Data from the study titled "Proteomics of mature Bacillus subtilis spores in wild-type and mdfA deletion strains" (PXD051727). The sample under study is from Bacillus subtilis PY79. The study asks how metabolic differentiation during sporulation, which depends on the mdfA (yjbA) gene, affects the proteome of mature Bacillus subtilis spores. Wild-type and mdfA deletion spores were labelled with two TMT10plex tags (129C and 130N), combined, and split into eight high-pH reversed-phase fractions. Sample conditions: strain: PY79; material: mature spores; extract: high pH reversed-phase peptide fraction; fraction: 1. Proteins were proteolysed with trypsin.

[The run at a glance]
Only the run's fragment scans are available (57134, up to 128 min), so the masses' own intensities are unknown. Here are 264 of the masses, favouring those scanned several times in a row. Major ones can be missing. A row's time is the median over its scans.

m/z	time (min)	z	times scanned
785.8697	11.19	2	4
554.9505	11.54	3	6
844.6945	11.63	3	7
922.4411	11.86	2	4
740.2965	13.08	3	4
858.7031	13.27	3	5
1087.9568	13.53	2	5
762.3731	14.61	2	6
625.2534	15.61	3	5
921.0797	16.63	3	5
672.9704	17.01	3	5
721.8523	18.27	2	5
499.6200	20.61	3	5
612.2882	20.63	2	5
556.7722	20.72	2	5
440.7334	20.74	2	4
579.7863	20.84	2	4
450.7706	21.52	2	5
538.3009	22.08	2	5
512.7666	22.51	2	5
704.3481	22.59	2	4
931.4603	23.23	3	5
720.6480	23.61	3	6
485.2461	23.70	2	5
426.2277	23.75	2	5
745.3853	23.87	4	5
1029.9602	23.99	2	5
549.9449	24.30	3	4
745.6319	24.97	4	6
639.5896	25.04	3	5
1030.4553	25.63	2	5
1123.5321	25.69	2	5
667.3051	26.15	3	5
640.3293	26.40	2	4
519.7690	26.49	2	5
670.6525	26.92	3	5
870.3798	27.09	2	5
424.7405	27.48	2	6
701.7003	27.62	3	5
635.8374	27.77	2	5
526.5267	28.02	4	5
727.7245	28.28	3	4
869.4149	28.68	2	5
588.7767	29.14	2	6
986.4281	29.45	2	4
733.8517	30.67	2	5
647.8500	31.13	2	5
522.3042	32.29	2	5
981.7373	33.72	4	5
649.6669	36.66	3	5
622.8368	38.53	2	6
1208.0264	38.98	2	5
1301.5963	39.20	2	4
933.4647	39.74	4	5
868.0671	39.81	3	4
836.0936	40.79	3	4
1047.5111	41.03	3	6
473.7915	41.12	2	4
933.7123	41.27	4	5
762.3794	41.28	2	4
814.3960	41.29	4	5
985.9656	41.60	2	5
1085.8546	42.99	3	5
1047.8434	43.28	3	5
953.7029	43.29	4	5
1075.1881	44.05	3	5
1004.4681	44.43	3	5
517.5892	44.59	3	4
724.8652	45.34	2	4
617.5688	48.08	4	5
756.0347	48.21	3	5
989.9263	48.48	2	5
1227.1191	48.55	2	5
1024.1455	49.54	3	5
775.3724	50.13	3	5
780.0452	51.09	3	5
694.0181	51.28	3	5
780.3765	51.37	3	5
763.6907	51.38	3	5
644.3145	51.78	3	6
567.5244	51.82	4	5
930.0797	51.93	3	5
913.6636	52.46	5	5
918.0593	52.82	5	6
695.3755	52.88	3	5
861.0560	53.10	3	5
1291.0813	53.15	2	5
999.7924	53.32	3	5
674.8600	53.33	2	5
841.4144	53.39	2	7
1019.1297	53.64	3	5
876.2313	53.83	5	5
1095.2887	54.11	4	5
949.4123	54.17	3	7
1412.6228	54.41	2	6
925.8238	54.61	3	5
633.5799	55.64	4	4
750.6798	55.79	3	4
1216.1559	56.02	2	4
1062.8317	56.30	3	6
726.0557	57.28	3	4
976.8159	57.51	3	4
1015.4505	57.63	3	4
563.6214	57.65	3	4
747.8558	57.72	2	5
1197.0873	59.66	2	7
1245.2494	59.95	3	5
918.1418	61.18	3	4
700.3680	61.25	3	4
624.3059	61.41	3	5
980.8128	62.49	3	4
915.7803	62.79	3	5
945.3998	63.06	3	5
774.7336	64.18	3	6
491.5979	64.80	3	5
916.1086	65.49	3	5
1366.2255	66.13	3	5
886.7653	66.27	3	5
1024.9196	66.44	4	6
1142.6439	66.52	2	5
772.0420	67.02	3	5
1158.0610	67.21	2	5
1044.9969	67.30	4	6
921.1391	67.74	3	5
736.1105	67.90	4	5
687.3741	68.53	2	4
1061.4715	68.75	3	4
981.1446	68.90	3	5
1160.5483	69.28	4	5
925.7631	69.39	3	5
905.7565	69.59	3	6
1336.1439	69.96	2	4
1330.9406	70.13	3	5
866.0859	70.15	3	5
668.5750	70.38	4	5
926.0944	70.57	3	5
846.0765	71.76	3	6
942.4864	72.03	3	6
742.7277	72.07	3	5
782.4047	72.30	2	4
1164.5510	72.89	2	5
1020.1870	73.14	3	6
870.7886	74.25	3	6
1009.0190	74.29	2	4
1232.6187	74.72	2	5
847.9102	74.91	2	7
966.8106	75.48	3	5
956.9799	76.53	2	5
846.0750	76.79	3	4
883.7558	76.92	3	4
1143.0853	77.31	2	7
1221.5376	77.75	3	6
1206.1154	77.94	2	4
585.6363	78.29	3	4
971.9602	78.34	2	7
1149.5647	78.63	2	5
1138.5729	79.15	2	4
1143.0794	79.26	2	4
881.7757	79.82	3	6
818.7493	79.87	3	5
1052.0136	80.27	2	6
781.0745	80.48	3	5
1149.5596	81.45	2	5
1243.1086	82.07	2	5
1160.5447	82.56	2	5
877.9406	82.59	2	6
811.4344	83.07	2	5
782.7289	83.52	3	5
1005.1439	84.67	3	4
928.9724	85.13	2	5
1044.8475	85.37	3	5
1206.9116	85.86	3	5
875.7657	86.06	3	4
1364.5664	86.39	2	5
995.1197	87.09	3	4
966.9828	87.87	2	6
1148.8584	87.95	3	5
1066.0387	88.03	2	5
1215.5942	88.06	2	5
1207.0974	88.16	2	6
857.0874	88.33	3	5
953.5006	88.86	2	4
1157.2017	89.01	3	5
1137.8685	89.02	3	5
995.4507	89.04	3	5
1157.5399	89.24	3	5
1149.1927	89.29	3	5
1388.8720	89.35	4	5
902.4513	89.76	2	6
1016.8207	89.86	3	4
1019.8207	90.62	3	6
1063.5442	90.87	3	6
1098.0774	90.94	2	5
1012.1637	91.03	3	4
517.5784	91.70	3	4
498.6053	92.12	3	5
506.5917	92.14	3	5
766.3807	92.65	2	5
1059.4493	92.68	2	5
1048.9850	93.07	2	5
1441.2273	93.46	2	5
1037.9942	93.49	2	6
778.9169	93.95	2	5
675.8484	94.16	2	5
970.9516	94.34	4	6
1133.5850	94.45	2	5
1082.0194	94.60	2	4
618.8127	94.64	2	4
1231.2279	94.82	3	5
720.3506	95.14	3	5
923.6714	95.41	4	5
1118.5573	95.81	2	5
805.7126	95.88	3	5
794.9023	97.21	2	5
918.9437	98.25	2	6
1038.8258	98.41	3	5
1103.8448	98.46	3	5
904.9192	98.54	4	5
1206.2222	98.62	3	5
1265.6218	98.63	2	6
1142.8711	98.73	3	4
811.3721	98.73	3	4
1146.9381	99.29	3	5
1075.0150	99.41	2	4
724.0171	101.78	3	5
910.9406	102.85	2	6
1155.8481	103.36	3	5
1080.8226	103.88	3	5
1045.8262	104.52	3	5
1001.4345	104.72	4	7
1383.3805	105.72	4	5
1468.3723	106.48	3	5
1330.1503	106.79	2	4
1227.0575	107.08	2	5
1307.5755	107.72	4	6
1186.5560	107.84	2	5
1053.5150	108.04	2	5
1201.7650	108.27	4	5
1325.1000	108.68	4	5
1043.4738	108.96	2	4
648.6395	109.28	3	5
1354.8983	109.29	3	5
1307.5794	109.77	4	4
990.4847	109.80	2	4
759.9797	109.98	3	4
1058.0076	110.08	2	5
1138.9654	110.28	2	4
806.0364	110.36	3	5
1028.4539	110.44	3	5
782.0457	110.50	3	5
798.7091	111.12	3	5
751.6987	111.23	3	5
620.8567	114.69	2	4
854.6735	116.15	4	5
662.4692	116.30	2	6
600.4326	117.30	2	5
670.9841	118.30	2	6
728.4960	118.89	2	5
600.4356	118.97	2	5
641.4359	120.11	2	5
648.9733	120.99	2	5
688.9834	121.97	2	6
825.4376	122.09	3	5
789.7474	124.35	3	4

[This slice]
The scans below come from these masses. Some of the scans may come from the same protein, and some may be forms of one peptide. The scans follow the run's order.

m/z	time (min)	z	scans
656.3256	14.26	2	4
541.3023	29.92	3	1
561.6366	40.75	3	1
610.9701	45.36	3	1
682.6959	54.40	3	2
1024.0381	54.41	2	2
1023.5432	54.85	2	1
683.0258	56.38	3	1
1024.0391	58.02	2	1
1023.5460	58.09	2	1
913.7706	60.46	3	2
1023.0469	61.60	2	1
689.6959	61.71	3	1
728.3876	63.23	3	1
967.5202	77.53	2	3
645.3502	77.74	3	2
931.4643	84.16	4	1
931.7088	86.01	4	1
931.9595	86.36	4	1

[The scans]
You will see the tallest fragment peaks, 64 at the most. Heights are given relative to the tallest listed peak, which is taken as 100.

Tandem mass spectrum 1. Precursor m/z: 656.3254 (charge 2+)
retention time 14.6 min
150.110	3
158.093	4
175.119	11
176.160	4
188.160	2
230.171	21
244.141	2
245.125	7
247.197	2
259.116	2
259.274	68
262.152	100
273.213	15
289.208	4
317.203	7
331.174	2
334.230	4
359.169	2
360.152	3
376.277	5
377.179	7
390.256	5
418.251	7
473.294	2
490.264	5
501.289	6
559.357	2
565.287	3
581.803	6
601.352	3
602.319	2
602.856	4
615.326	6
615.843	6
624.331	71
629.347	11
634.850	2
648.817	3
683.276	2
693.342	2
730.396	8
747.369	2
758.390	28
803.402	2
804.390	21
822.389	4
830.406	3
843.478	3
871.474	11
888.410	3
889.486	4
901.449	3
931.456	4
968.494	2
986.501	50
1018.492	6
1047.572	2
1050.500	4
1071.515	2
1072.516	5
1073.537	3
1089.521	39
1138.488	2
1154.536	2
Peak assignments:
| m/z | ion |
|---|---|
| 175.12 | y1 |
| 262.15 | y2 |
| 377.18 | y3 |
| 490.26 | y4 |
| 747.37 | y6 |
| 317.20 | b1 |
| 418.25 | b2 |
| 565.29 | b3 |
| 693.34 | b4 |
| 822.39 | b5 |
| 1050.50 | b7 |
| 158.09 | y1-NH3 |
| 244.14 | y2-H2O |
| 245.13 | y2-NH3 |
| 359.17 | y3-H2O |
| 360.15 | y3-NH3 |
| 830.41 | y7-CH4SO |
| 931.46 | y8-CH4SO |
| 501.29 | b3-CH4SO |
| 629.35 | b4-CH4SO |
| 758.39 | b5-CH4SO |
| 871.47 | b6-CH4SO |
| 986.50 | b7-CH4SO |
| 1073.54 | b8-CH4SO |
| 289.21 | a1 |
| 390.26 | a2 |
| 624.33 | p-CH4SO++ |
| 230.17 | whole tag |
Proposed peptides:
1. (tmt)-STM(ox)QELN(deam)SR - very high, 99%
Protein: Keratin, type I cytoskeletal 9 (KRT9, P35527, Homo sapiens) (or a close relative), a common contaminant

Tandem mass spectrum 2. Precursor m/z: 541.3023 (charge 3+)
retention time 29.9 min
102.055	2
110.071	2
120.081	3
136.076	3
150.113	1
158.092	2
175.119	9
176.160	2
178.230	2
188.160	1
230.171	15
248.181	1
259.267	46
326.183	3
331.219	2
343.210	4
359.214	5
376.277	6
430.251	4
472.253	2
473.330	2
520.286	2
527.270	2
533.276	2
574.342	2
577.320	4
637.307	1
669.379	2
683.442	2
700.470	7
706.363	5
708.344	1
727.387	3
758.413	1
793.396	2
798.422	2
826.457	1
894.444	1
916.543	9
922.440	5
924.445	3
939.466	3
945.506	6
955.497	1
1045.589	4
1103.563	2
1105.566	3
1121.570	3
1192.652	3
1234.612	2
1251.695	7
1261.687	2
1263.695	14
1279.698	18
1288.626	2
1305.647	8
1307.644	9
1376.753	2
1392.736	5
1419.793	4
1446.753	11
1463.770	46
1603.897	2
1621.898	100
Peak assignments:
| m/z | ion |
|---|---|
| 175.12 | y1 |
| 343.21 | y3 |
| 700.47 | y4 |
| 916.54 | y6 |
| 1045.59 | y7 |
| 1192.65 | y8 |
| 1263.70 | y9 |
| 359.21 | b1 |
| 430.25 | b2 |
| 577.32 | b3 |
| 706.36 | b4 |
| 793.40 | b5 |
| 922.44 | b6 |
| 1279.70 | b7 |
| 1376.75 | b8 |
| 158.09 | y1-NH3 |
| 326.18 | y3-NH3 |
| 683.44 | y4-NH3 |
| 1261.69 | b7-H2O |
| 331.22 | a1 |
| 894.44 | a6 |
| 1251.70 | a7 |
| 1621.90 | p |
| 574.34 | int(SEK(tmt)) |
| 102.06 | imm. E |
| 120.08 | imm. F |
| 230.17 | whole tag |
Proposed peptides:
1. (tmt)-EAFESEK(tmt)PAR - very high, 99%
Protein: Ribosome-binding ATPase YchF (ychF, P37518)
Likely interfering peptide: (tmt)-NEPVEVTVNTHR/3 at m/z 541.96, with y4 527.27, b4 669.38, y6 727.39, b5 798.42, y7 826.46, y8 955.50

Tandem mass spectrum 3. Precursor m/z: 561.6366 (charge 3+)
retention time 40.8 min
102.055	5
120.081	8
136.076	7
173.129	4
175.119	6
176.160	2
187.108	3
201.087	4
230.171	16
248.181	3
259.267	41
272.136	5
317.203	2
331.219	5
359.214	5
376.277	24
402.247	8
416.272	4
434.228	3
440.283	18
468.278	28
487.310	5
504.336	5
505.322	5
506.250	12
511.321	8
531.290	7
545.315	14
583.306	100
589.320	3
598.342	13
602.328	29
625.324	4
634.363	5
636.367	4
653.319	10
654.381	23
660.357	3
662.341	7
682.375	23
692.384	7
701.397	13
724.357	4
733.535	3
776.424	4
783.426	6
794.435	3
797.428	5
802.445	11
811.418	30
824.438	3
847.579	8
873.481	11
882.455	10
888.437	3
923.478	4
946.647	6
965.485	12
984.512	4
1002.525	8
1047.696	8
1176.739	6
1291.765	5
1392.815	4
Peak assignments:
| m/z | ion |
|---|---|
| 376.28 | y1 |
| 504.34 | y2 |
| 317.20 | b1 |
| 416.27 | b2 |
| 545.32 | b3 |
| 692.38 | b4 |
| 487.31 | y2-NH3 |
| 625.32 | y8-H2O++ |
| 102.06 | imm. E |
| 120.08 | imm. F |
| 230.17 | whole tag |
Proposed peptides:
1. (tmt)-SVEFTEEQQK(tmt) - high, 90%
Protein: Ribosome-binding ATPase YchF (ychF, P37518)
Likely interfering peptide: (tmt)-THDVEATVAEINR/3 at m/z 561.97, with y1 175.12, y3 402.25, b2 468.28, y4 531.29, b3 583.31, y5 602.33, b4 682.38, y6 701.40, y7 802.45, b5 811.42, y8 873.48, b6 882.46, y9 1002.53

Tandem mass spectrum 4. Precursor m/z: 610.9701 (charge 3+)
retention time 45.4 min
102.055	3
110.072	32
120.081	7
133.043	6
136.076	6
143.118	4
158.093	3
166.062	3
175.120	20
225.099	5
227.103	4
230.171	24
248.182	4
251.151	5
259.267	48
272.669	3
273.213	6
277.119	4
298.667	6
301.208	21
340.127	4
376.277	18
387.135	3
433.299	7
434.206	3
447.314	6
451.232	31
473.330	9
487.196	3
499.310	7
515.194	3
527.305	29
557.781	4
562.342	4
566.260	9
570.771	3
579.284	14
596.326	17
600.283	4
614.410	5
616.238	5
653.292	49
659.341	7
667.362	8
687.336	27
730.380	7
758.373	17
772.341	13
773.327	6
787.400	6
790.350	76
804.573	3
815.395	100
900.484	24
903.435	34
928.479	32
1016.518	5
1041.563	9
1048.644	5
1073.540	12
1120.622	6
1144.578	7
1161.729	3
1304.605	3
Peak assignments:
| m/z | ion |
|---|---|
| 175.12 | y1 |
| 451.23 | y3 |
| 566.26 | y4 |
| 653.29 | y5 |
| 790.35 | y6 |
| 903.44 | y7 |
| 1016.52 | y8 |
| 1073.54 | y9 |
| 1144.58 | y10 |
| 1304.61 | y11 |
| 301.21 | b1 |
| 527.31 | b3 |
| 687.34 | b4 |
| 758.37 | b5 |
| 815.40 | b6 |
| 928.48 | b7 |
| 1041.56 | b8 |
| 158.09 | y1-NH3 |
| 434.21 | y3-NH3 |
| 772.34 | y6-H2O |
| 773.33 | y6-NH3 |
| 273.21 | a1 |
| 499.31 | a3 |
| 659.34 | a4 |
| 730.38 | a5 |
| 787.40 | a6 |
| 900.48 | a7 |
| 225.10 | int(HS) |
| 227.10 | int(PE) |
| 251.15 | int(IH) |
| 277.12 | int(FE) |
| 340.13 | int(HSD) |
| 387.14 | int(PEC(cam)) |
| 487.20 | int(HSDF) |
| 515.19 | int(PEC(cam)AG) |
| 102.06 | imm. E |
| 110.07 | imm. H |
| 120.08 | imm. F |
| 133.04 | imm. C(cam) |
| 230.17 | whole tag |
Proposed peptides:
1. (tmt)-APEC(cam)AGIIHSDFER - very high, 99%
Protein: Ribosome-binding ATPase YchF (ychF, P37518)

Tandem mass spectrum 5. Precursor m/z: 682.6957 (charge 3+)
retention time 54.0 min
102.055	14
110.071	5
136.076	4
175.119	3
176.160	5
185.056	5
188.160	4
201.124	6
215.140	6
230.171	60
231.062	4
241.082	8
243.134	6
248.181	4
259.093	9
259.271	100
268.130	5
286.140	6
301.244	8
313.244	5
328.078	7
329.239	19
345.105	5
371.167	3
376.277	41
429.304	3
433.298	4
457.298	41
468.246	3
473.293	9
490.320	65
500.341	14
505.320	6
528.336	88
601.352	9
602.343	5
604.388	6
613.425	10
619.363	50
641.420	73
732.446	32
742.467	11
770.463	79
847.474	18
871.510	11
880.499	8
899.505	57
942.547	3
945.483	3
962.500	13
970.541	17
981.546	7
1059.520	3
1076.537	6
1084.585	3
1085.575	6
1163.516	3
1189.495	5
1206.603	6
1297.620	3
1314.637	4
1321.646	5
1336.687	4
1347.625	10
Peak assignments:
| m/z | ion |
|---|---|
| 376.28 | y1 |
| 490.32 | y2 |
| 619.36 | y3 |
| 732.45 | y4 |
| 847.47 | y5 |
| 962.50 | y6 |
| 1076.54 | y7 |
| 329.24 | b1 |
| 457.30 | b2 |
| 528.34 | b3 |
| 641.42 | b4 |
| 770.46 | b5 |
| 899.51 | b6 |
| 970.54 | b7 |
| 1084.59 | b8 |
| 1314.64 | b10 |
| 473.29 | y2-NH3 |
| 601.35 | y3-H2O |
| 945.48 | y6-NH3 |
| 1059.52 | y7-NH3 |
| 1297.62 | b10-NH3 |
| 301.24 | a1 |
| 429.30 | a2 |
| 500.34 | a3 |
| 613.43 | a4 |
| 742.47 | a5 |
| 871.51 | a6 |
| 942.55 | a7 |
| 215.14 | int(LE-CO) |
| 231.06 | int(N(deam)D) |
| 241.08 | int(EE-H2O) |
| 243.13 | int(LE) |
| 259.09 | int(EE) |
| 345.11 | int(NN(deam)D) |
| 102.06 | imm. E |
| 230.17 | whole tag |
Proposed peptides:
1. (tmt)-VQALEEANN(deam)DLENK(tmt) - very high, 98%
Protein: Keratin, type I cytoskeletal 9 (KRT9, P35527, Homo sapiens) (or a close relative), a common contaminant

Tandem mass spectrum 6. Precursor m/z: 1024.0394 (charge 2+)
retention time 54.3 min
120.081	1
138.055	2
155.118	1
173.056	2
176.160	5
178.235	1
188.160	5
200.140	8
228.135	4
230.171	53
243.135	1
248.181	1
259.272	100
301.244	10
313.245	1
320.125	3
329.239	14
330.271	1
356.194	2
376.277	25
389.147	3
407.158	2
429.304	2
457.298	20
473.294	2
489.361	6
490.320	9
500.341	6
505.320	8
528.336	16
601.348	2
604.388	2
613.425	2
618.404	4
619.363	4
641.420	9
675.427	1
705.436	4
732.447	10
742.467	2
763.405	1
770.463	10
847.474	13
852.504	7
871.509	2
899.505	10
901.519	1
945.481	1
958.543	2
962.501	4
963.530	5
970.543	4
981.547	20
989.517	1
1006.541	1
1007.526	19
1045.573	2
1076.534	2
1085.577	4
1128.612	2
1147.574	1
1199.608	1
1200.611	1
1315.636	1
Peak assignments:
| m/z | ion |
|---|---|
| 376.28 | y1 |
| 490.32 | y2 |
| 619.36 | y3 |
| 732.45 | y4 |
| 847.47 | y5 |
| 962.50 | y6 |
| 1147.57 | y8 |
| 329.24 | b1 |
| 457.30 | b2 |
| 528.34 | b3 |
| 641.42 | b4 |
| 770.46 | b5 |
| 899.51 | b6 |
| 970.54 | b7 |
| 1199.61 | b9 |
| 473.29 | y2-NH3 |
| 601.35 | y3-H2O |
| 945.48 | y6-NH3 |
| 301.24 | a1 |
| 429.30 | a2 |
| 500.34 | a3 |
| 613.43 | a4 |
| 742.47 | a5 |
| 871.51 | a6 |
| 230.17 | whole tag |
| 1200.61 | b9 isotope |
Proposed peptides:
1. (tmt)-VQALEEANN(deam)DLENK(tmt) selected as M+1 - high, 85%
2. none of these - very low, 15%
Protein: Keratin, type I cytoskeletal 9 (KRT9, P35527, Homo sapiens) (or a close relative), a common contaminant

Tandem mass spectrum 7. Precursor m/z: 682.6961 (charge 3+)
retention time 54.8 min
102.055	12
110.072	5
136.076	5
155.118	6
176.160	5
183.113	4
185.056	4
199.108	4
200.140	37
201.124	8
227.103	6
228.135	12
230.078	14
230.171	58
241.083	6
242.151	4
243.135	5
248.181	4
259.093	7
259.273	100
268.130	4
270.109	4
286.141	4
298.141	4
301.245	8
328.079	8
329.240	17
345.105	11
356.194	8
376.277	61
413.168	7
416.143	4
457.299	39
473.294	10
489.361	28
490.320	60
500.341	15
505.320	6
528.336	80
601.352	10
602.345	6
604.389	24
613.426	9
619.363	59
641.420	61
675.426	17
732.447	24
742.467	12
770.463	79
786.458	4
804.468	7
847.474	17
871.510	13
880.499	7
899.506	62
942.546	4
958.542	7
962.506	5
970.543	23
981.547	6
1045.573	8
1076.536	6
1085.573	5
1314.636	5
The same precursor as scan 5. Recurring here: scan 5's b10, y1, y2, y3, y4, y5, y6 and y7.
Peak assignments:
| m/z | ion |
|---|---|
| 376.28 | y1 |
| 490.32 | y2 |
| 619.36 | y3 |
| 732.45 | y4 |
| 847.47 | y5 |
| 962.51 | y6 |
| 1076.54 | y7 |
| 329.24 | b1 |
| 457.30 | b2 |
| 528.34 | b3 |
| 641.42 | b4 |
| 770.46 | b5 |
| 899.51 | b6 |
| 970.54 | b7 |
| 1314.64 | b10 |
| 473.29 | y2-NH3 |
| 601.35 | y3-H2O |
| 301.25 | a1 |
| 500.34 | a3 |
| 613.43 | a4 |
| 742.47 | a5 |
| 871.51 | a6 |
| 942.55 | a7 |
| 230.08 | int(NN(deam)) |
| 241.08 | int(EE-H2O) |
| 243.14 | int(LE) |
| 259.09 | int(EE) |
| 345.11 | int(NN(deam)D) |
| 416.14 | int(ANN(deam)D) |
| 102.06 | imm. E |
| 230.17 | whole tag |
Proposed peptides:
1. (tmt)-VQALEEANN(deam)DLENK(tmt) - low, 60%
2. (tmt)-VQALEEAN(deam)NDLENK(tmt) - very low, 35%
Too few site-determining ions to place the modification firmly.
Protein: Keratin, type I cytoskeletal 9 (KRT9, P35527, Homo sapiens) (or a close relative), a common contaminant

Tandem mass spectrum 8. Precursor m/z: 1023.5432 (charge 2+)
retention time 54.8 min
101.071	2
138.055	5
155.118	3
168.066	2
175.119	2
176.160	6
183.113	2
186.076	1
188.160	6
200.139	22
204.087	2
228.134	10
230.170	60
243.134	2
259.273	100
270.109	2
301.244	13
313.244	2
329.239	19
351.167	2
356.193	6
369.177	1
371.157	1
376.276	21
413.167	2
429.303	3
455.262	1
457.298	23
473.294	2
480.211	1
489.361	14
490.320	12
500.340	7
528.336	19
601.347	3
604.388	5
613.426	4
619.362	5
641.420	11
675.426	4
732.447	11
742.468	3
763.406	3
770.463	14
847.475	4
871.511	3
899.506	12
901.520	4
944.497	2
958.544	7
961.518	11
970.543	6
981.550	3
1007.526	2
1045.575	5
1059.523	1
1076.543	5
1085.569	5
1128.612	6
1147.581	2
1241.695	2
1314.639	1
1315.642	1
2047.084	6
Same neutral mass as scan 5, at another charge. A modification may sit on another residue here, which would move the fragments between the two sites. The peaks in common include scan 5's b7, b10, y1, y2, y3, y4, y5 and y7.
Peak assignments:
| m/z | ion |
|---|---|
| 376.28 | y1 |
| 490.32 | y2 |
| 619.36 | y3 |
| 732.45 | y4 |
| 847.48 | y5 |
| 961.52 | y6 |
| 1076.54 | y7 |
| 1147.58 | y8 |
| 329.24 | b1 |
| 457.30 | b2 |
| 528.34 | b3 |
| 641.42 | b4 |
| 770.46 | b5 |
| 899.51 | b6 |
| 970.54 | b7 |
| 1085.57 | b8 |
| 1314.64 | b10 |
| 473.29 | y2-NH3 |
| 601.35 | y3-H2O |
| 944.50 | y6-NH3 |
| 1059.52 | y7-NH3 |
| 301.24 | a1 |
| 429.30 | a2 |
| 500.34 | a3 |
| 613.43 | a4 |
| 742.47 | a5 |
| 871.51 | a6 |
| 243.13 | int(LE) |
| 101.07 | imm. Q |
| 230.17 | whole tag |
| 1315.64 | b10 isotope |
Proposed peptides:
1. (tmt)-VQALEEAN(deam)NDLENK(tmt) - very high, 99%
Protein: Keratin, type I cytoskeletal 9 (KRT9, P35527, Homo sapiens) (or a close relative), a common contaminant

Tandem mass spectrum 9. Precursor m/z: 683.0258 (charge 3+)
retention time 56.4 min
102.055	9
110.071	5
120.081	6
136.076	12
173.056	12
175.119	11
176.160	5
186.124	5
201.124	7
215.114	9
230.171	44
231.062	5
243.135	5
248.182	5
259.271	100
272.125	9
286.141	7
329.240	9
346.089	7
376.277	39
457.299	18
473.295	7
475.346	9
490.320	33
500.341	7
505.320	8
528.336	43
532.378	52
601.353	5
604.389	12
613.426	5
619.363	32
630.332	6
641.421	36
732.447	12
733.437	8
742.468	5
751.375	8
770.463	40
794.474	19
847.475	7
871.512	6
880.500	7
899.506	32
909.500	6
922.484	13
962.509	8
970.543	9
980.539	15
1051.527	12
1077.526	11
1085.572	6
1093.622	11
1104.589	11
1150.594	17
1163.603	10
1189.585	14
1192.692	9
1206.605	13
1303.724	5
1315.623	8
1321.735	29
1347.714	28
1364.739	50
Compared with scan 8, this peptide measures about 0.98 Da heavier. Recurring here: scan 8's b6, b7, b8, y1, y2, y3, y4 and y5. Moved by the same mass: scan 8's b10 to 1315.62, y6 to 962.51, y7 to 1077.53.
Peak assignments:
| m/z | ion |
|---|---|
| 376.28 | y1 |
| 490.32 | y2 |
| 619.36 | y3 |
| 732.45 | y4 |
| 847.48 | y5 |
| 962.51 | y6 |
| 1077.53 | y7 |
| 329.24 | b1 |
| 457.30 | b2 |
| 528.34 | b3 |
| 641.42 | b4 |
| 770.46 | b5 |
| 899.51 | b6 |
| 970.54 | b7 |
| 1085.57 | b8 |
| 1315.62 | b10 |
| 473.30 | y2-NH3 |
| 601.35 | y3-H2O |
| 500.34 | a3 |
| 613.43 | a4 |
| 742.47 | a5 |
| 871.51 | a6 |
| 346.09 | int(N(deam)N(deam)D) |
| 102.06 | imm. E |
| 230.17 | whole tag |
Proposed peptides:
1. (tmt)-VQALEEAN(deam)N(deam)DLENK(tmt) - very high, 99%
Protein: Keratin, type I cytoskeletal 9 (KRT9, P35527, Homo sapiens) (or a close relative), a common contaminant

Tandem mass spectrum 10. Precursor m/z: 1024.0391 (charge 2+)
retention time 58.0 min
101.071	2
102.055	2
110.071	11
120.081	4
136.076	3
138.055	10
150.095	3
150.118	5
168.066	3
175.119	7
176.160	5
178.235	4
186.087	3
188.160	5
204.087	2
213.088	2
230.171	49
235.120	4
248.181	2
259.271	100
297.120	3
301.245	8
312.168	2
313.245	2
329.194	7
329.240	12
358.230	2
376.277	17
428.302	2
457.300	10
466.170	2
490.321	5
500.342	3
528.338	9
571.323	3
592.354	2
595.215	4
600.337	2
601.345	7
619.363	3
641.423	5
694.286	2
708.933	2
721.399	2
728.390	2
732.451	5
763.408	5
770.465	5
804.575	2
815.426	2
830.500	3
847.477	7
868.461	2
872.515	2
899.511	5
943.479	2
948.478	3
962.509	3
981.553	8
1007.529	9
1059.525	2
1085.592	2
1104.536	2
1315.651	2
Peak assignments:
| m/z | ion |
|---|---|
| 376.28 | y1 |
| 490.32 | y2 |
| 619.36 | y3 |
| 732.45 | y4 |
| 847.48 | y5 |
| 962.51 | y6 |
| 329.24 | b1 |
| 457.30 | b2 |
| 528.34 | b3 |
| 641.42 | b4 |
| 770.47 | b5 |
| 899.51 | b6 |
| 1059.53 | y7-NH3 |
| 301.25 | a1 |
| 500.34 | a3 |
| 101.07 | imm. Q |
| 102.06 | imm. E |
| 230.17 | whole tag |
Proposed peptides:
1. (tmt)-VQALEEANN(deam)DLENK(tmt) selected as M+1 - low, 60%
2. (tmt)-VQALEEAN(deam)N(deam)DLENK(tmt) - very low, 20%
3. (tmt)-VQALEEAN(deam)NDLENK(tmt) selected as M+1 - very low, 5%
A deamidated peptide is hard to tell from a heavier isotope of the unmodified one.
Protein: Keratin, type I cytoskeletal 9 (KRT9, P35527, Homo sapiens) (or a close relative), a common contaminant

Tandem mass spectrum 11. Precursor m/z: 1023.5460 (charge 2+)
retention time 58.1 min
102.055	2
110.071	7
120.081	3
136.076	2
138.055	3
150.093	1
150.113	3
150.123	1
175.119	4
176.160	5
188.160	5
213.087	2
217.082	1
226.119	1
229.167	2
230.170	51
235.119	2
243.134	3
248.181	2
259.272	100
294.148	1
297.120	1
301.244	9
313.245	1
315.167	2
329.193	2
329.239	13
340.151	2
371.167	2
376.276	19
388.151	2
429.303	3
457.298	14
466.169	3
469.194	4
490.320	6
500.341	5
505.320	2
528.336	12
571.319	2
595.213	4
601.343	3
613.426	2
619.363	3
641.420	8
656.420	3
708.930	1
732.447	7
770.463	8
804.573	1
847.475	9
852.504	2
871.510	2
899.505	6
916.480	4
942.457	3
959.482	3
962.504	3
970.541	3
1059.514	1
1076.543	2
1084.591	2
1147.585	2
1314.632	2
The same precursor as scan 8, but 3 min later. A modification may sit on another residue here, which would move the fragments between the two sites. The peaks in common include scan 8's b10, y1, y2, y3, y4, y5, y7 and y8.
Peak assignments:
| m/z | ion |
|---|---|
| 376.28 | y1 |
| 490.32 | y2 |
| 619.36 | y3 |
| 732.45 | y4 |
| 847.48 | y5 |
| 962.50 | y6 |
| 1076.54 | y7 |
| 1147.59 | y8 |
| 329.24 | b1 |
| 457.30 | b2 |
| 528.34 | b3 |
| 641.42 | b4 |
| 770.46 | b5 |
| 899.51 | b6 |
| 970.54 | b7 |
| 1084.59 | b8 |
| 1314.63 | b10 |
| 1059.51 | y7-NH3 |
| 301.24 | a1 |
| 429.30 | a2 |
| 500.34 | a3 |
| 613.43 | a4 |
| 871.51 | a6 |
| 102.06 | imm. E |
| 230.17 | whole tag |
Proposed peptides:
1. (tmt)-VQALEEANN(deam)DLENK(tmt) - very high, 99%
Protein: Keratin, type I cytoskeletal 9 (KRT9, P35527, Homo sapiens) (or a close relative), a common contaminant

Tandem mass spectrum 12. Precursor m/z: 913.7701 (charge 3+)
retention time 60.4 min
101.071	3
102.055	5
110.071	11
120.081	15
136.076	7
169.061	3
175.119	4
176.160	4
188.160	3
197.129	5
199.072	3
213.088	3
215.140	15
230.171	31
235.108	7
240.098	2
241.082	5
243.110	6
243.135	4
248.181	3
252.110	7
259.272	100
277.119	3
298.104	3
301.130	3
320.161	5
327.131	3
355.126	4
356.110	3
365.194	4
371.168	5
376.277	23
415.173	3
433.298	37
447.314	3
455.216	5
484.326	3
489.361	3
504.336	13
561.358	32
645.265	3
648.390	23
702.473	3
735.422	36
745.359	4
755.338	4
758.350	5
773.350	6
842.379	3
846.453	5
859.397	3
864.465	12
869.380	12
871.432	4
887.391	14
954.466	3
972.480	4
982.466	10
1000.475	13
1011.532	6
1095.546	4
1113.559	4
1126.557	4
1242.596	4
Peak assignments:
| m/z | ion |
|---|---|
| 376.28 | y1 |
| 433.30 | y2 |
| 504.34 | y3 |
| 561.36 | y4 |
| 648.39 | y5 |
| 735.42 | y6 |
| 864.47 | y7 |
| 1011.53 | y8 |
| 1126.56 | y9 |
| 243.14 | b2 |
| 773.35 | b6 |
| 887.39 | b7 |
| 1000.48 | b8 |
| 1113.56 | b9 |
| 1242.60 | b10 |
| 846.45 | y7-H2O |
| 455.22 | b4-H2O |
| 755.34 | b6-H2O |
| 869.38 | b7-H2O |
| 982.47 | b8-H2O |
| 1095.55 | b9-H2O |
| 102.06 | a1 |
| 215.14 | a2 |
| 859.40 | a7 |
| 972.48 | a8 |
| 243.11 | int(GGQ) |
| 252.11 | int(HN) |
| 277.12 | int(FE) |
| 301.13 | int(YH) |
| 365.19 | int(HNL) |
| 415.17 | int(YHN) |
| 101.07 | imm. Q |
| 110.07 | imm. H |
| 120.08 | imm. F |
| 136.08 | imm. Y |
| 230.17 | whole tag |
Proposed peptides:
1. EIETYHNLLEGGQEDFESSGAGK(tmt) - very high, 99%
Protein: Keratin, type I cytoskeletal 9 (KRT9, P35527, Homo sapiens) (or a close relative), a common contaminant

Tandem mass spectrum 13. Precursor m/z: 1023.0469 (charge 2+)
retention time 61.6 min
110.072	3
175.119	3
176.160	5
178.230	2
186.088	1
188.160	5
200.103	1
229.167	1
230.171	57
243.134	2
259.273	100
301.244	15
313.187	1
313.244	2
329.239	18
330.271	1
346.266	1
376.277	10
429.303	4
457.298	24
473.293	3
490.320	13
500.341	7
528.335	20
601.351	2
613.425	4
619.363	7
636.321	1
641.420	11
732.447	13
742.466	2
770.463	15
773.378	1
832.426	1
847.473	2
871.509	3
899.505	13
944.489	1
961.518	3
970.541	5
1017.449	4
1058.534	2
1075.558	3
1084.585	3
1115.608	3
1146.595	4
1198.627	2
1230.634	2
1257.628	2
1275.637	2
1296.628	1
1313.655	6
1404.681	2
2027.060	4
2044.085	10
Relative to scan 5, the neutral mass is about 0.99 Da lighter. The peaks in common include scan 5's b6, b7, b8, y1, y2, y3, y4 and y5. Shifted by that mass: scan 5's b10 to 1313.66, y6 to 961.52, y7 to 1075.56.
Peak assignments:
| m/z | ion |
|---|---|
| 376.28 | y1 |
| 490.32 | y2 |
| 619.36 | y3 |
| 732.45 | y4 |
| 847.47 | y5 |
| 961.52 | y6 |
| 1075.56 | y7 |
| 1146.60 | y8 |
| 1275.64 | y9 |
| 1404.68 | y10 |
| 329.24 | b1 |
| 457.30 | b2 |
| 528.34 | b3 |
| 641.42 | b4 |
| 770.46 | b5 |
| 899.51 | b6 |
| 970.54 | b7 |
| 1084.59 | b8 |
| 1198.63 | b9 |
| 1313.66 | b10 |
| 473.29 | y2-NH3 |
| 601.35 | y3-H2O |
| 944.49 | y6-NH3 |
| 1058.53 | y7-NH3 |
| 1257.63 | y9-H2O |
| 1296.63 | b10-NH3 |
| 301.24 | a1 |
| 429.30 | a2 |
| 500.34 | a3 |
| 613.43 | a4 |
| 742.47 | a5 |
| 871.51 | a6 |
| 186.09 | int(AN) |
| 200.10 | int(QA) |
| 243.13 | int(LE) |
| 313.19 | int(QAL) |
| 230.17 | whole tag |
Proposed peptides:
1. (tmt)-VQALEEANNDLENK(tmt) - very high, 99%
Protein: Keratin, type I cytoskeletal 9 (KRT9, P35527, Homo sapiens) (or a close relative), a common contaminant

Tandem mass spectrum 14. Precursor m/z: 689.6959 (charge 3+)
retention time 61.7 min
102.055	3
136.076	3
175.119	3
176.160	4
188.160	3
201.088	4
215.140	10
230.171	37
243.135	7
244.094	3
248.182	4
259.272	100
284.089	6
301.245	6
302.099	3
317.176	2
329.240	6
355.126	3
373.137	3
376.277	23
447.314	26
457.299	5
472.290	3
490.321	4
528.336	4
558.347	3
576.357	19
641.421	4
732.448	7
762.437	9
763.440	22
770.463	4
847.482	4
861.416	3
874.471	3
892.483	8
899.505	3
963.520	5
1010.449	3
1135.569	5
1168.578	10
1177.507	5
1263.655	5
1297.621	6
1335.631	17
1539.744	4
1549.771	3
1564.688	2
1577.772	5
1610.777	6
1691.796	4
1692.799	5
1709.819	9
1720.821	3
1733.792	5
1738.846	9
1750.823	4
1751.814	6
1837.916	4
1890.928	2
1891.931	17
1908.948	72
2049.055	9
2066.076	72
Peak assignments: no assignments
Proposed peptides: no peptide assigned

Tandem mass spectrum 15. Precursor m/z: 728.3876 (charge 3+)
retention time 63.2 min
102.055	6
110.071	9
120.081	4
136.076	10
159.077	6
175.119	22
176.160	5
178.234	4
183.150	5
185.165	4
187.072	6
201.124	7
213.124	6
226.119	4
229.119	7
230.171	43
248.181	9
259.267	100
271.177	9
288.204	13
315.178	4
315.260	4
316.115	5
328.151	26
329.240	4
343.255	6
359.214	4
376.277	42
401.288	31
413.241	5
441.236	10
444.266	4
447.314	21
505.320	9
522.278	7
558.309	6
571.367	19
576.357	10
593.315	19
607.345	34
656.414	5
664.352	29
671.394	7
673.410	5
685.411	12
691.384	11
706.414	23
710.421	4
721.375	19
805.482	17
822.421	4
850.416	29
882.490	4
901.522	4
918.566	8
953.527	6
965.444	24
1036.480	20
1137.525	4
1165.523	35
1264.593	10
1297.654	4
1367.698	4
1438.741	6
Peak assignments:
| m/z | ion |
|---|---|
| 376.28 | y1 |
| 447.31 | y2 |
| 607.35 | y3 |
| 706.41 | y4 |
| 805.48 | y5 |
| 918.57 | y6 |
| 359.21 | b1 |
| 522.28 | b2 |
| 593.32 | b3 |
| 664.35 | b4 |
| 721.38 | b5 |
| 850.42 | b6 |
| 965.44 | b7 |
| 1036.48 | b8 |
| 1165.52 | b9 |
| 1264.59 | b10 |
| 822.42 | a6 |
| 1137.53 | a9 |
| 159.08 | int(GE-CO) |
| 187.07 | int(GE) |
| 201.12 | int(EV-CO) |
| 229.12 | int(EV) |
| 316.12 | int(EN(deam)A) |
| 413.24 | int(AEVI) |
| 102.06 | imm. E |
| 136.08 | imm. Y |
| 230.17 | whole tag |
Proposed peptides:
1. (tmt)-EYAAGEN(deam)AEVIVVC(cam)AK(tmt) selected as M+1 - high, 90%
Protein: Ribosome-binding ATPase YchF (ychF, P37518)

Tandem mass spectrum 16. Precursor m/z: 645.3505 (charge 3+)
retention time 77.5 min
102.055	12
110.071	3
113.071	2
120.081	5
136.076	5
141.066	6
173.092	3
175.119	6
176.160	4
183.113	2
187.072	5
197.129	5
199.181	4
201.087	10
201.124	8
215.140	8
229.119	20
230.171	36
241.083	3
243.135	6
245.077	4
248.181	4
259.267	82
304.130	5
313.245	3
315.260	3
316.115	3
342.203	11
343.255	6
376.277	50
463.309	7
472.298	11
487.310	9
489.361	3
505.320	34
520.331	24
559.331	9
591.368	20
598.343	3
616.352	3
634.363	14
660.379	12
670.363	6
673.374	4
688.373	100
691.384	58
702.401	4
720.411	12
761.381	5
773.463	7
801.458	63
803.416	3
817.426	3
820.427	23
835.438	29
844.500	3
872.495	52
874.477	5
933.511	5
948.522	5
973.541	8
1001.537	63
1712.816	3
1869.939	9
Peak assignments:
| m/z | ion |
|---|---|
| 376.28 | y1 |
| 505.32 | y2 |
| 634.36 | y3 |
| 691.38 | y4 |
| 820.43 | y5 |
| 933.51 | y6 |
| 343.26 | b1 |
| 472.30 | b2 |
| 559.33 | b3 |
| 688.37 | b4 |
| 801.46 | b5 |
| 872.50 | b6 |
| 1001.54 | b7 |
| 487.31 | y2-H2O |
| 616.35 | y3-H2O |
| 673.37 | y4-H2O |
| 670.36 | b4-H2O |
| 315.26 | a1 |
| 660.38 | a4 |
| 773.46 | a5 |
| 844.50 | a6 |
| 973.54 | a7 |
| 173.09 | int(AE-CO) |
| 187.07 | int(EG) |
| 201.09 | int(AE) |
| 215.14 | int(EI-CO) |
| 243.14 | int(EI) |
| 316.12 | int(EGE) |
| 102.06 | imm. E |
| 230.17 | whole tag |
Proposed peptides:
1. (tmt)-IESEIAELEGEEK(tmt) - very high, 99%
Protein: Ribosome-binding ATPase YchF (ychF, P37518)

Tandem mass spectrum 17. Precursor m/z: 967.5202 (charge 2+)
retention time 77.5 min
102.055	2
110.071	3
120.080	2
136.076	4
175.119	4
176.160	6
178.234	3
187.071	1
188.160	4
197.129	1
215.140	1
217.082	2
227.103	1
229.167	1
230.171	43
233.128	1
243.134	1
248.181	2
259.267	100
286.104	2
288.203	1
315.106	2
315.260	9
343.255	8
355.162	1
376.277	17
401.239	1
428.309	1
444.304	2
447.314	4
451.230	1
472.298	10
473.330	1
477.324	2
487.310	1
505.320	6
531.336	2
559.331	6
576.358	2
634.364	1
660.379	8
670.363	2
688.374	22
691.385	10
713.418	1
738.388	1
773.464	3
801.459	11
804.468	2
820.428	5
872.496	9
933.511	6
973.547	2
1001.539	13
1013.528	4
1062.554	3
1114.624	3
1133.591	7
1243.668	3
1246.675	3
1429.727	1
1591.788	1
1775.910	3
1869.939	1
Same neutral mass as scan 16, at another charge and at about the same time. Shared peaks include scan 16's b6, b7, y1, y2, y3, y4, y5 and y6.
Peak assignments:
| m/z | ion |
|---|---|
| 376.28 | y1 |
| 505.32 | y2 |
| 634.36 | y3 |
| 691.39 | y4 |
| 820.43 | y5 |
| 933.51 | y6 |
| 1062.55 | y7 |
| 1133.59 | y8 |
| 1246.68 | y9 |
| 1591.79 | y12 |
| 343.26 | b1 |
| 472.30 | b2 |
| 559.33 | b3 |
| 688.37 | b4 |
| 801.46 | b5 |
| 872.50 | b6 |
| 1001.54 | b7 |
| 1114.62 | b8 |
| 1243.67 | b9 |
| 1429.73 | b11 |
| 487.31 | y2-H2O |
| 670.36 | b4-H2O |
| 315.26 | a1 |
| 444.30 | a2 |
| 531.34 | a3 |
| 660.38 | a4 |
| 773.46 | a5 |
| 973.55 | a7 |
| 187.07 | int(EG) |
| 215.14 | int(EI-CO) |
| 217.08 | int(ES) |
| 243.13 | int(EI) |
| 102.06 | imm. E |
| 230.17 | whole tag |
Proposed peptides:
1. (tmt)-IESEIAELEGEEK(tmt) - very high, 99%
Protein: Ribosome-binding ATPase YchF (ychF, P37518)

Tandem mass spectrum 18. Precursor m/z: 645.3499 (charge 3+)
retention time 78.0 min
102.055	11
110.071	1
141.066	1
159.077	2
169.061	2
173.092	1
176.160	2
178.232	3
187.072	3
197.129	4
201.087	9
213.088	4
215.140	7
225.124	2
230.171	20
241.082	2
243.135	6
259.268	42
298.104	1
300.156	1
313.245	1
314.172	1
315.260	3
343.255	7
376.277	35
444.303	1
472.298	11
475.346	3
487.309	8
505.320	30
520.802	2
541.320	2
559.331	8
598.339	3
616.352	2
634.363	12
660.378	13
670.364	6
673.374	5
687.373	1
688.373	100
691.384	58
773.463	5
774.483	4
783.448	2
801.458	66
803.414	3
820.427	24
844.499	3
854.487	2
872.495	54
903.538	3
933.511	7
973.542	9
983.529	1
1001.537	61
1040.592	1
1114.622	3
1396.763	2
The same precursor as scan 16. Shared peaks include scan 16's b6, b7, y1, y2, y3, y4, y5 and y6.
Peak assignments:
| m/z | ion |
|---|---|
| 376.28 | y1 |
| 505.32 | y2 |
| 634.36 | y3 |
| 691.38 | y4 |
| 820.43 | y5 |
| 933.51 | y6 |
| 343.26 | b1 |
| 472.30 | b2 |
| 559.33 | b3 |
| 688.37 | b4 |
| 801.46 | b5 |
| 872.50 | b6 |
| 1001.54 | b7 |
| 1114.62 | b8 |
| 487.31 | y2-H2O |
| 616.35 | y3-H2O |
| 673.37 | y4-H2O |
| 541.32 | b3-H2O |
| 670.36 | b4-H2O |
| 783.45 | b5-H2O |
| 854.49 | b6-H2O |
| 983.53 | b7-H2O |
| 315.26 | a1 |
| 444.30 | a2 |
| 660.38 | a4 |
| 773.46 | a5 |
| 844.50 | a6 |
| 973.54 | a7 |
| 159.08 | int(EG-CO) |
| 169.06 | int(EG-H2O) |
| 173.09 | int(AE-CO) |
| 187.07 | int(EG) |
| 201.09 | int(AE) |
| 215.14 | int(EI-CO) |
| 225.12 | int(EI-H2O) |
| 243.14 | int(EI) |
| 300.16 | int(LEG) |
| 314.17 | int(EIA) |
| 102.06 | imm. E |
| 230.17 | whole tag |
Proposed peptides:
1. (tmt)-IESEIAELEGEEK(tmt) - very high, 99%
Protein: Ribosome-binding ATPase YchF (ychF, P37518)

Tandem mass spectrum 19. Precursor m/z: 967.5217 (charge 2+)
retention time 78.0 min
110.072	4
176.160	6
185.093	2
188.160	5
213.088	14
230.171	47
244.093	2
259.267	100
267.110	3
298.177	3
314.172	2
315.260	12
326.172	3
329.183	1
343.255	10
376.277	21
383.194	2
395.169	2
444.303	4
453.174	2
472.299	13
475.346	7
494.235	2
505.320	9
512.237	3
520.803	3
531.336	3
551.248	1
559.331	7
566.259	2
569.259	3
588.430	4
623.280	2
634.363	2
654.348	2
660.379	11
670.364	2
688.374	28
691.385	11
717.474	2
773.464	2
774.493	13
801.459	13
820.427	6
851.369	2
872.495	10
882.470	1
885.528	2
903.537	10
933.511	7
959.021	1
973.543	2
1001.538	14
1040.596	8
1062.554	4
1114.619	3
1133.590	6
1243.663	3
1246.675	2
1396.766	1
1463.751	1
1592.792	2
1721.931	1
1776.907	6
Same neutral mass as scan 16, in a different charge state. Shared peaks include scan 16's b6, b7, y1, y2, y3, y4, y5 and y6.
Peak assignments:
| m/z | ion |
|---|---|
| 376.28 | y1 |
| 505.32 | y2 |
| 634.36 | y3 |
| 691.39 | y4 |
| 820.43 | y5 |
| 933.51 | y6 |
| 1062.55 | y7 |
| 1133.59 | y8 |
| 1246.68 | y9 |
| 343.26 | b1 |
| 472.30 | b2 |
| 559.33 | b3 |
| 688.37 | b4 |
| 801.46 | b5 |
| 872.50 | b6 |
| 1001.54 | b7 |
| 1114.62 | b8 |
| 1243.66 | b9 |
| 670.36 | b4-H2O |
| 315.26 | a1 |
| 444.30 | a2 |
| 531.34 | a3 |
| 660.38 | a4 |
| 773.46 | a5 |
| 973.54 | a7 |
| 959.02 | p-NH3++ |
| 314.17 | int(EIA) |
| 230.17 | whole tag |
Proposed peptides:
1. (tmt)-IESEIAELEGEEK(tmt) - very high, 99%
Protein: Ribosome-binding ATPase YchF (ychF, P37518)

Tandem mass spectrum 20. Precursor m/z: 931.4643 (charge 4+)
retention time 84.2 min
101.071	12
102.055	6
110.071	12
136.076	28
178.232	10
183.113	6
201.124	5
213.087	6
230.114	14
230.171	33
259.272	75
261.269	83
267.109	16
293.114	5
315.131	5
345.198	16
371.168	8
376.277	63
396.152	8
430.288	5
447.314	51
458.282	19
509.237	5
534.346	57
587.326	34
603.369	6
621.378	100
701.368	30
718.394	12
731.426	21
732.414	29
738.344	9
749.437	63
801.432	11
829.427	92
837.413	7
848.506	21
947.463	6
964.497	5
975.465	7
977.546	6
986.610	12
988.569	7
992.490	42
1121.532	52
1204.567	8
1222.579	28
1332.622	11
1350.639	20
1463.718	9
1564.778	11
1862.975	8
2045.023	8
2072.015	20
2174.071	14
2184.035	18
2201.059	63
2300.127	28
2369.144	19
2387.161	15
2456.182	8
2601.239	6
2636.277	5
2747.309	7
Peak assignments:
| m/z | ion |
|---|---|
| 376.28 | y1 |
| 447.31 | y2 |
| 534.35 | y3 |
| 621.38 | y4 |
| 749.44 | y5 |
| 848.51 | y6 |
| 977.55 | y7 |
| 345.20 | b1 |
| 458.28 | b2 |
| 587.33 | b3 |
| 701.37 | b4 |
| 829.43 | b5 |
| 992.49 | b6 |
| 1121.53 | b7 |
| 1222.58 | b8 |
| 1350.64 | b9 |
| 1463.72 | b10 |
| 1564.78 | b11 |
| 2072.02 | b15 |
| 2201.06 | b16 |
| 2300.13 | b17 |
| 2387.16 | b18 |
| 603.37 | y4-H2O |
| 731.43 | y5-H2O |
| 732.41 | y5-NH3 |
| 975.47 | b6-NH3 |
| 1204.57 | b8-H2O |
| 1332.62 | b9-H2O |
| 2184.04 | b16-NH3 |
| 2369.14 | b18-H2O |
| 2456.18 | b19-H2O |
| 2601.24 | b21-NH3 |
| 430.29 | a2 |
| 801.43 | a5 |
| 964.50 | a6 |
| 230.11 | int(TQ) |
| 267.11 | int(EH) |
| 293.11 | int(YE) |
| 315.13 | int(GQE) |
| 396.15 | int(EHE) |
| 509.24 | int(IEHE) |
| 101.07 | imm. Q |
| 102.06 | imm. E |
| 110.07 | imm. H |
| 136.08 | imm. Y |
| 230.17 | whole tag |
Proposed peptides:
1. (tmt)-DIENQYETQITQIEHEVSSSGQEVQSSAK(tmt) - very high, 99%
Protein: Keratin, type I cytoskeletal 9 (KRT9, P35527, Homo sapiens) (or a close relative), a common contaminant

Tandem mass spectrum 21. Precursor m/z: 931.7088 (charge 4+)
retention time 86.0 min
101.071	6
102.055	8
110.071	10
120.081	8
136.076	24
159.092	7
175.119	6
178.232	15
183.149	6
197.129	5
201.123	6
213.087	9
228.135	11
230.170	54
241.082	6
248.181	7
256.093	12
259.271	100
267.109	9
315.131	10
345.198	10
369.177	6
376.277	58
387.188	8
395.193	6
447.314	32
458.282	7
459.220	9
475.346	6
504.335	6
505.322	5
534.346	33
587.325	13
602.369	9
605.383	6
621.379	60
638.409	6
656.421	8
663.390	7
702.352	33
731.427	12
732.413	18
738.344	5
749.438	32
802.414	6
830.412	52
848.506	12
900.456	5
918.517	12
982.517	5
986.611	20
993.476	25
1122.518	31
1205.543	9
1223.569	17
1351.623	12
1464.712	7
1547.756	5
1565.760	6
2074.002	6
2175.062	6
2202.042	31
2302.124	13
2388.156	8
Relative to scan 20, the neutral mass is about 0.98 Da heavier. Shared peaks include that scan's b2, b3, y1, y2, y3, y4, y5 and y6. Moved by the same mass: that scan's b4 to 702.35, b5 to 830.41, b6 to 993.48, b7 to 1122.52, b8 to 1223.57.
Peak assignments:
| m/z | ion |
|---|---|
| 376.28 | y1 |
| 447.31 | y2 |
| 534.35 | y3 |
| 621.38 | y4 |
| 749.44 | y5 |
| 848.51 | y6 |
| 345.20 | b1 |
| 458.28 | b2 |
| 587.33 | b3 |
| 702.35 | b4 |
| 830.41 | b5 |
| 993.48 | b6 |
| 1122.52 | b7 |
| 1223.57 | b8 |
| 1351.62 | b9 |
| 1464.71 | b10 |
| 1565.76 | b11 |
| 2202.04 | b16 |
| 2388.16 | b18 |
| 731.43 | y5-H2O |
| 732.41 | y5-NH3 |
| 1547.76 | b11-H2O |
| 802.41 | a5 |
| 228.14 | int(VQ) |
| 267.11 | int(EH) |
| 315.13 | int(GQE) |
| 101.07 | imm. Q |
| 102.06 | imm. E |
| 110.07 | imm. H |
| 136.08 | imm. Y |
| 230.17 | whole tag |
Proposed peptides:
1. (tmt)-DIEN(deam)QYETQITQIEHEVSSSGQEVQSSAK(tmt) - very high, 99%
Protein: Keratin, type I cytoskeletal 9 (KRT9, P35527, Homo sapiens) (or a close relative), a common contaminant

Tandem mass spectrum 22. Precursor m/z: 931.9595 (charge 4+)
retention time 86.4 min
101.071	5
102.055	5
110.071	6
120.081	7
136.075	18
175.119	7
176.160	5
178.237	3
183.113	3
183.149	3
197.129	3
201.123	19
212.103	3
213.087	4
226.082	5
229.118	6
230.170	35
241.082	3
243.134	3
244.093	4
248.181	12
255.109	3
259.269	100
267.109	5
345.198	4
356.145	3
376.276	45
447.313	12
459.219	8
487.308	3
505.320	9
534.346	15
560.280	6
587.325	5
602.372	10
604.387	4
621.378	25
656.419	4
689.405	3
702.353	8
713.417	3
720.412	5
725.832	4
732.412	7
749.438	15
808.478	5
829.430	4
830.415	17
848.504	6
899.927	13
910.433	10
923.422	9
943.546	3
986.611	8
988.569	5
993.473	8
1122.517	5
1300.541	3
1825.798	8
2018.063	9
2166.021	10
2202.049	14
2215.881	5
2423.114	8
Peak assignments:
| m/z | ion |
|---|---|
| 376.28 | y1 |
| 447.31 | y2 |
| 534.35 | y3 |
| 621.38 | y4 |
| 749.44 | y5 |
| 848.50 | y6 |
| 345.20 | b1 |
| 587.33 | b3 |
| 702.35 | b4 |
| 830.42 | b5 |
| 993.47 | b6 |
| 1122.52 | b7 |
| 2202.05 | b16 |
| 732.41 | y5-NH3 |
| 101.07 | imm. Q |
| 102.06 | imm. E |
| 110.07 | imm. H |
| 136.08 | imm. Y |
| 230.17 | whole tag |
Proposed peptides:
1. (tmt)-DIEN(deam)QYETQITQIEHEVSSSGQEVQSSAK(tmt) selected as M+1 - high, 85%
2. none of these - very low, 15%
Protein: Keratin, type I cytoskeletal 9 (KRT9, P35527, Homo sapiens) (or a close relative), a common contaminant

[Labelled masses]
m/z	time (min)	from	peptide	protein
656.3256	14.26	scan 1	(tmt)-STM(ox)QELN(deam)SR	KRT9 of Homo sapiens (or a close relative), a contaminant
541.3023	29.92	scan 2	(tmt)-EAFESEK(tmt)PAR	ychF
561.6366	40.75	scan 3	(tmt)-SVEFTEEQQK(tmt)	ychF
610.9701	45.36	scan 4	(tmt)-APEC(cam)AGIIHSDFER	ychF
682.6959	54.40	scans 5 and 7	(tmt)-VQALEEANN(deam)DLENK(tmt)	KRT9 of Homo sapiens (or a close relative), a contaminant
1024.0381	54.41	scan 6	(tmt)-VQALEEANN(deam)DLENK(tmt) selected as M+1	KRT9 of Homo sapiens (or a close relative), a contaminant
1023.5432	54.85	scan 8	(tmt)-VQALEEAN(deam)NDLENK(tmt)	KRT9 of Homo sapiens (or a close relative), a contaminant
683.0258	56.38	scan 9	(tmt)-VQALEEAN(deam)N(deam)DLENK(tmt)	KRT9 of Homo sapiens (or a close relative), a contaminant
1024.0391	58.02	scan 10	(tmt)-VQALEEANN(deam)DLENK(tmt) selected as M+1 (uncertain)	KRT9 of Homo sapiens (or a close relative), a contaminant
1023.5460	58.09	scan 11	(tmt)-VQALEEANN(deam)DLENK(tmt)	KRT9 of Homo sapiens (or a close relative), a contaminant
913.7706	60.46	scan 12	EIETYHNLLEGGQEDFESSGAGK(tmt)	KRT9 of Homo sapiens (or a close relative), a contaminant
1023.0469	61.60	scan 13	(tmt)-VQALEEANNDLENK(tmt)	KRT9 of Homo sapiens (or a close relative), a contaminant
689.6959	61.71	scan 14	no label	-
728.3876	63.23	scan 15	(tmt)-EYAAGEN(deam)AEVIVVC(cam)AK(tmt) selected as M+1	ychF
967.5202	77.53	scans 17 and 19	(tmt)-IESEIAELEGEEK(tmt)	ychF
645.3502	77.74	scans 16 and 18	(tmt)-IESEIAELEGEEK(tmt)	ychF
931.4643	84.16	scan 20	(tmt)-DIENQYETQITQIEHEVSSSGQEVQSSAK(tmt)	KRT9 of Homo sapiens (or a close relative), a contaminant
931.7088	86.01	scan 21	(tmt)-DIEN(deam)QYETQITQIEHEVSSSGQEVQSSAK(tmt)	KRT9 of Homo sapiens (or a close relative), a contaminant
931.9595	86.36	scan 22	(tmt)-DIEN(deam)QYETQITQIEHEVSSSGQEVQSSAK(tmt) selected as M+1	KRT9 of Homo sapiens (or a close relative), a contaminant

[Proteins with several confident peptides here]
- Scans 1, 5, 6, 7, 8, 9, 10, 11, 12, 13, 20, 21 and 22: 4 peptides of Keratin, type I cytoskeletal 9 (KRT9, P35527, Homo sapiens), a common contaminant. These scans cover residues 155-163, 171-184, 340-368 and 450-472 of its 623 residues.
- Scans 2, 3, 4, 15, 16, 17, 18 and 19: 5 peptides of Ribosome-binding ATPase YchF (ychF, P37518). These scans cover residues 170-189, 227-255 and 304-317 of its 366 residues.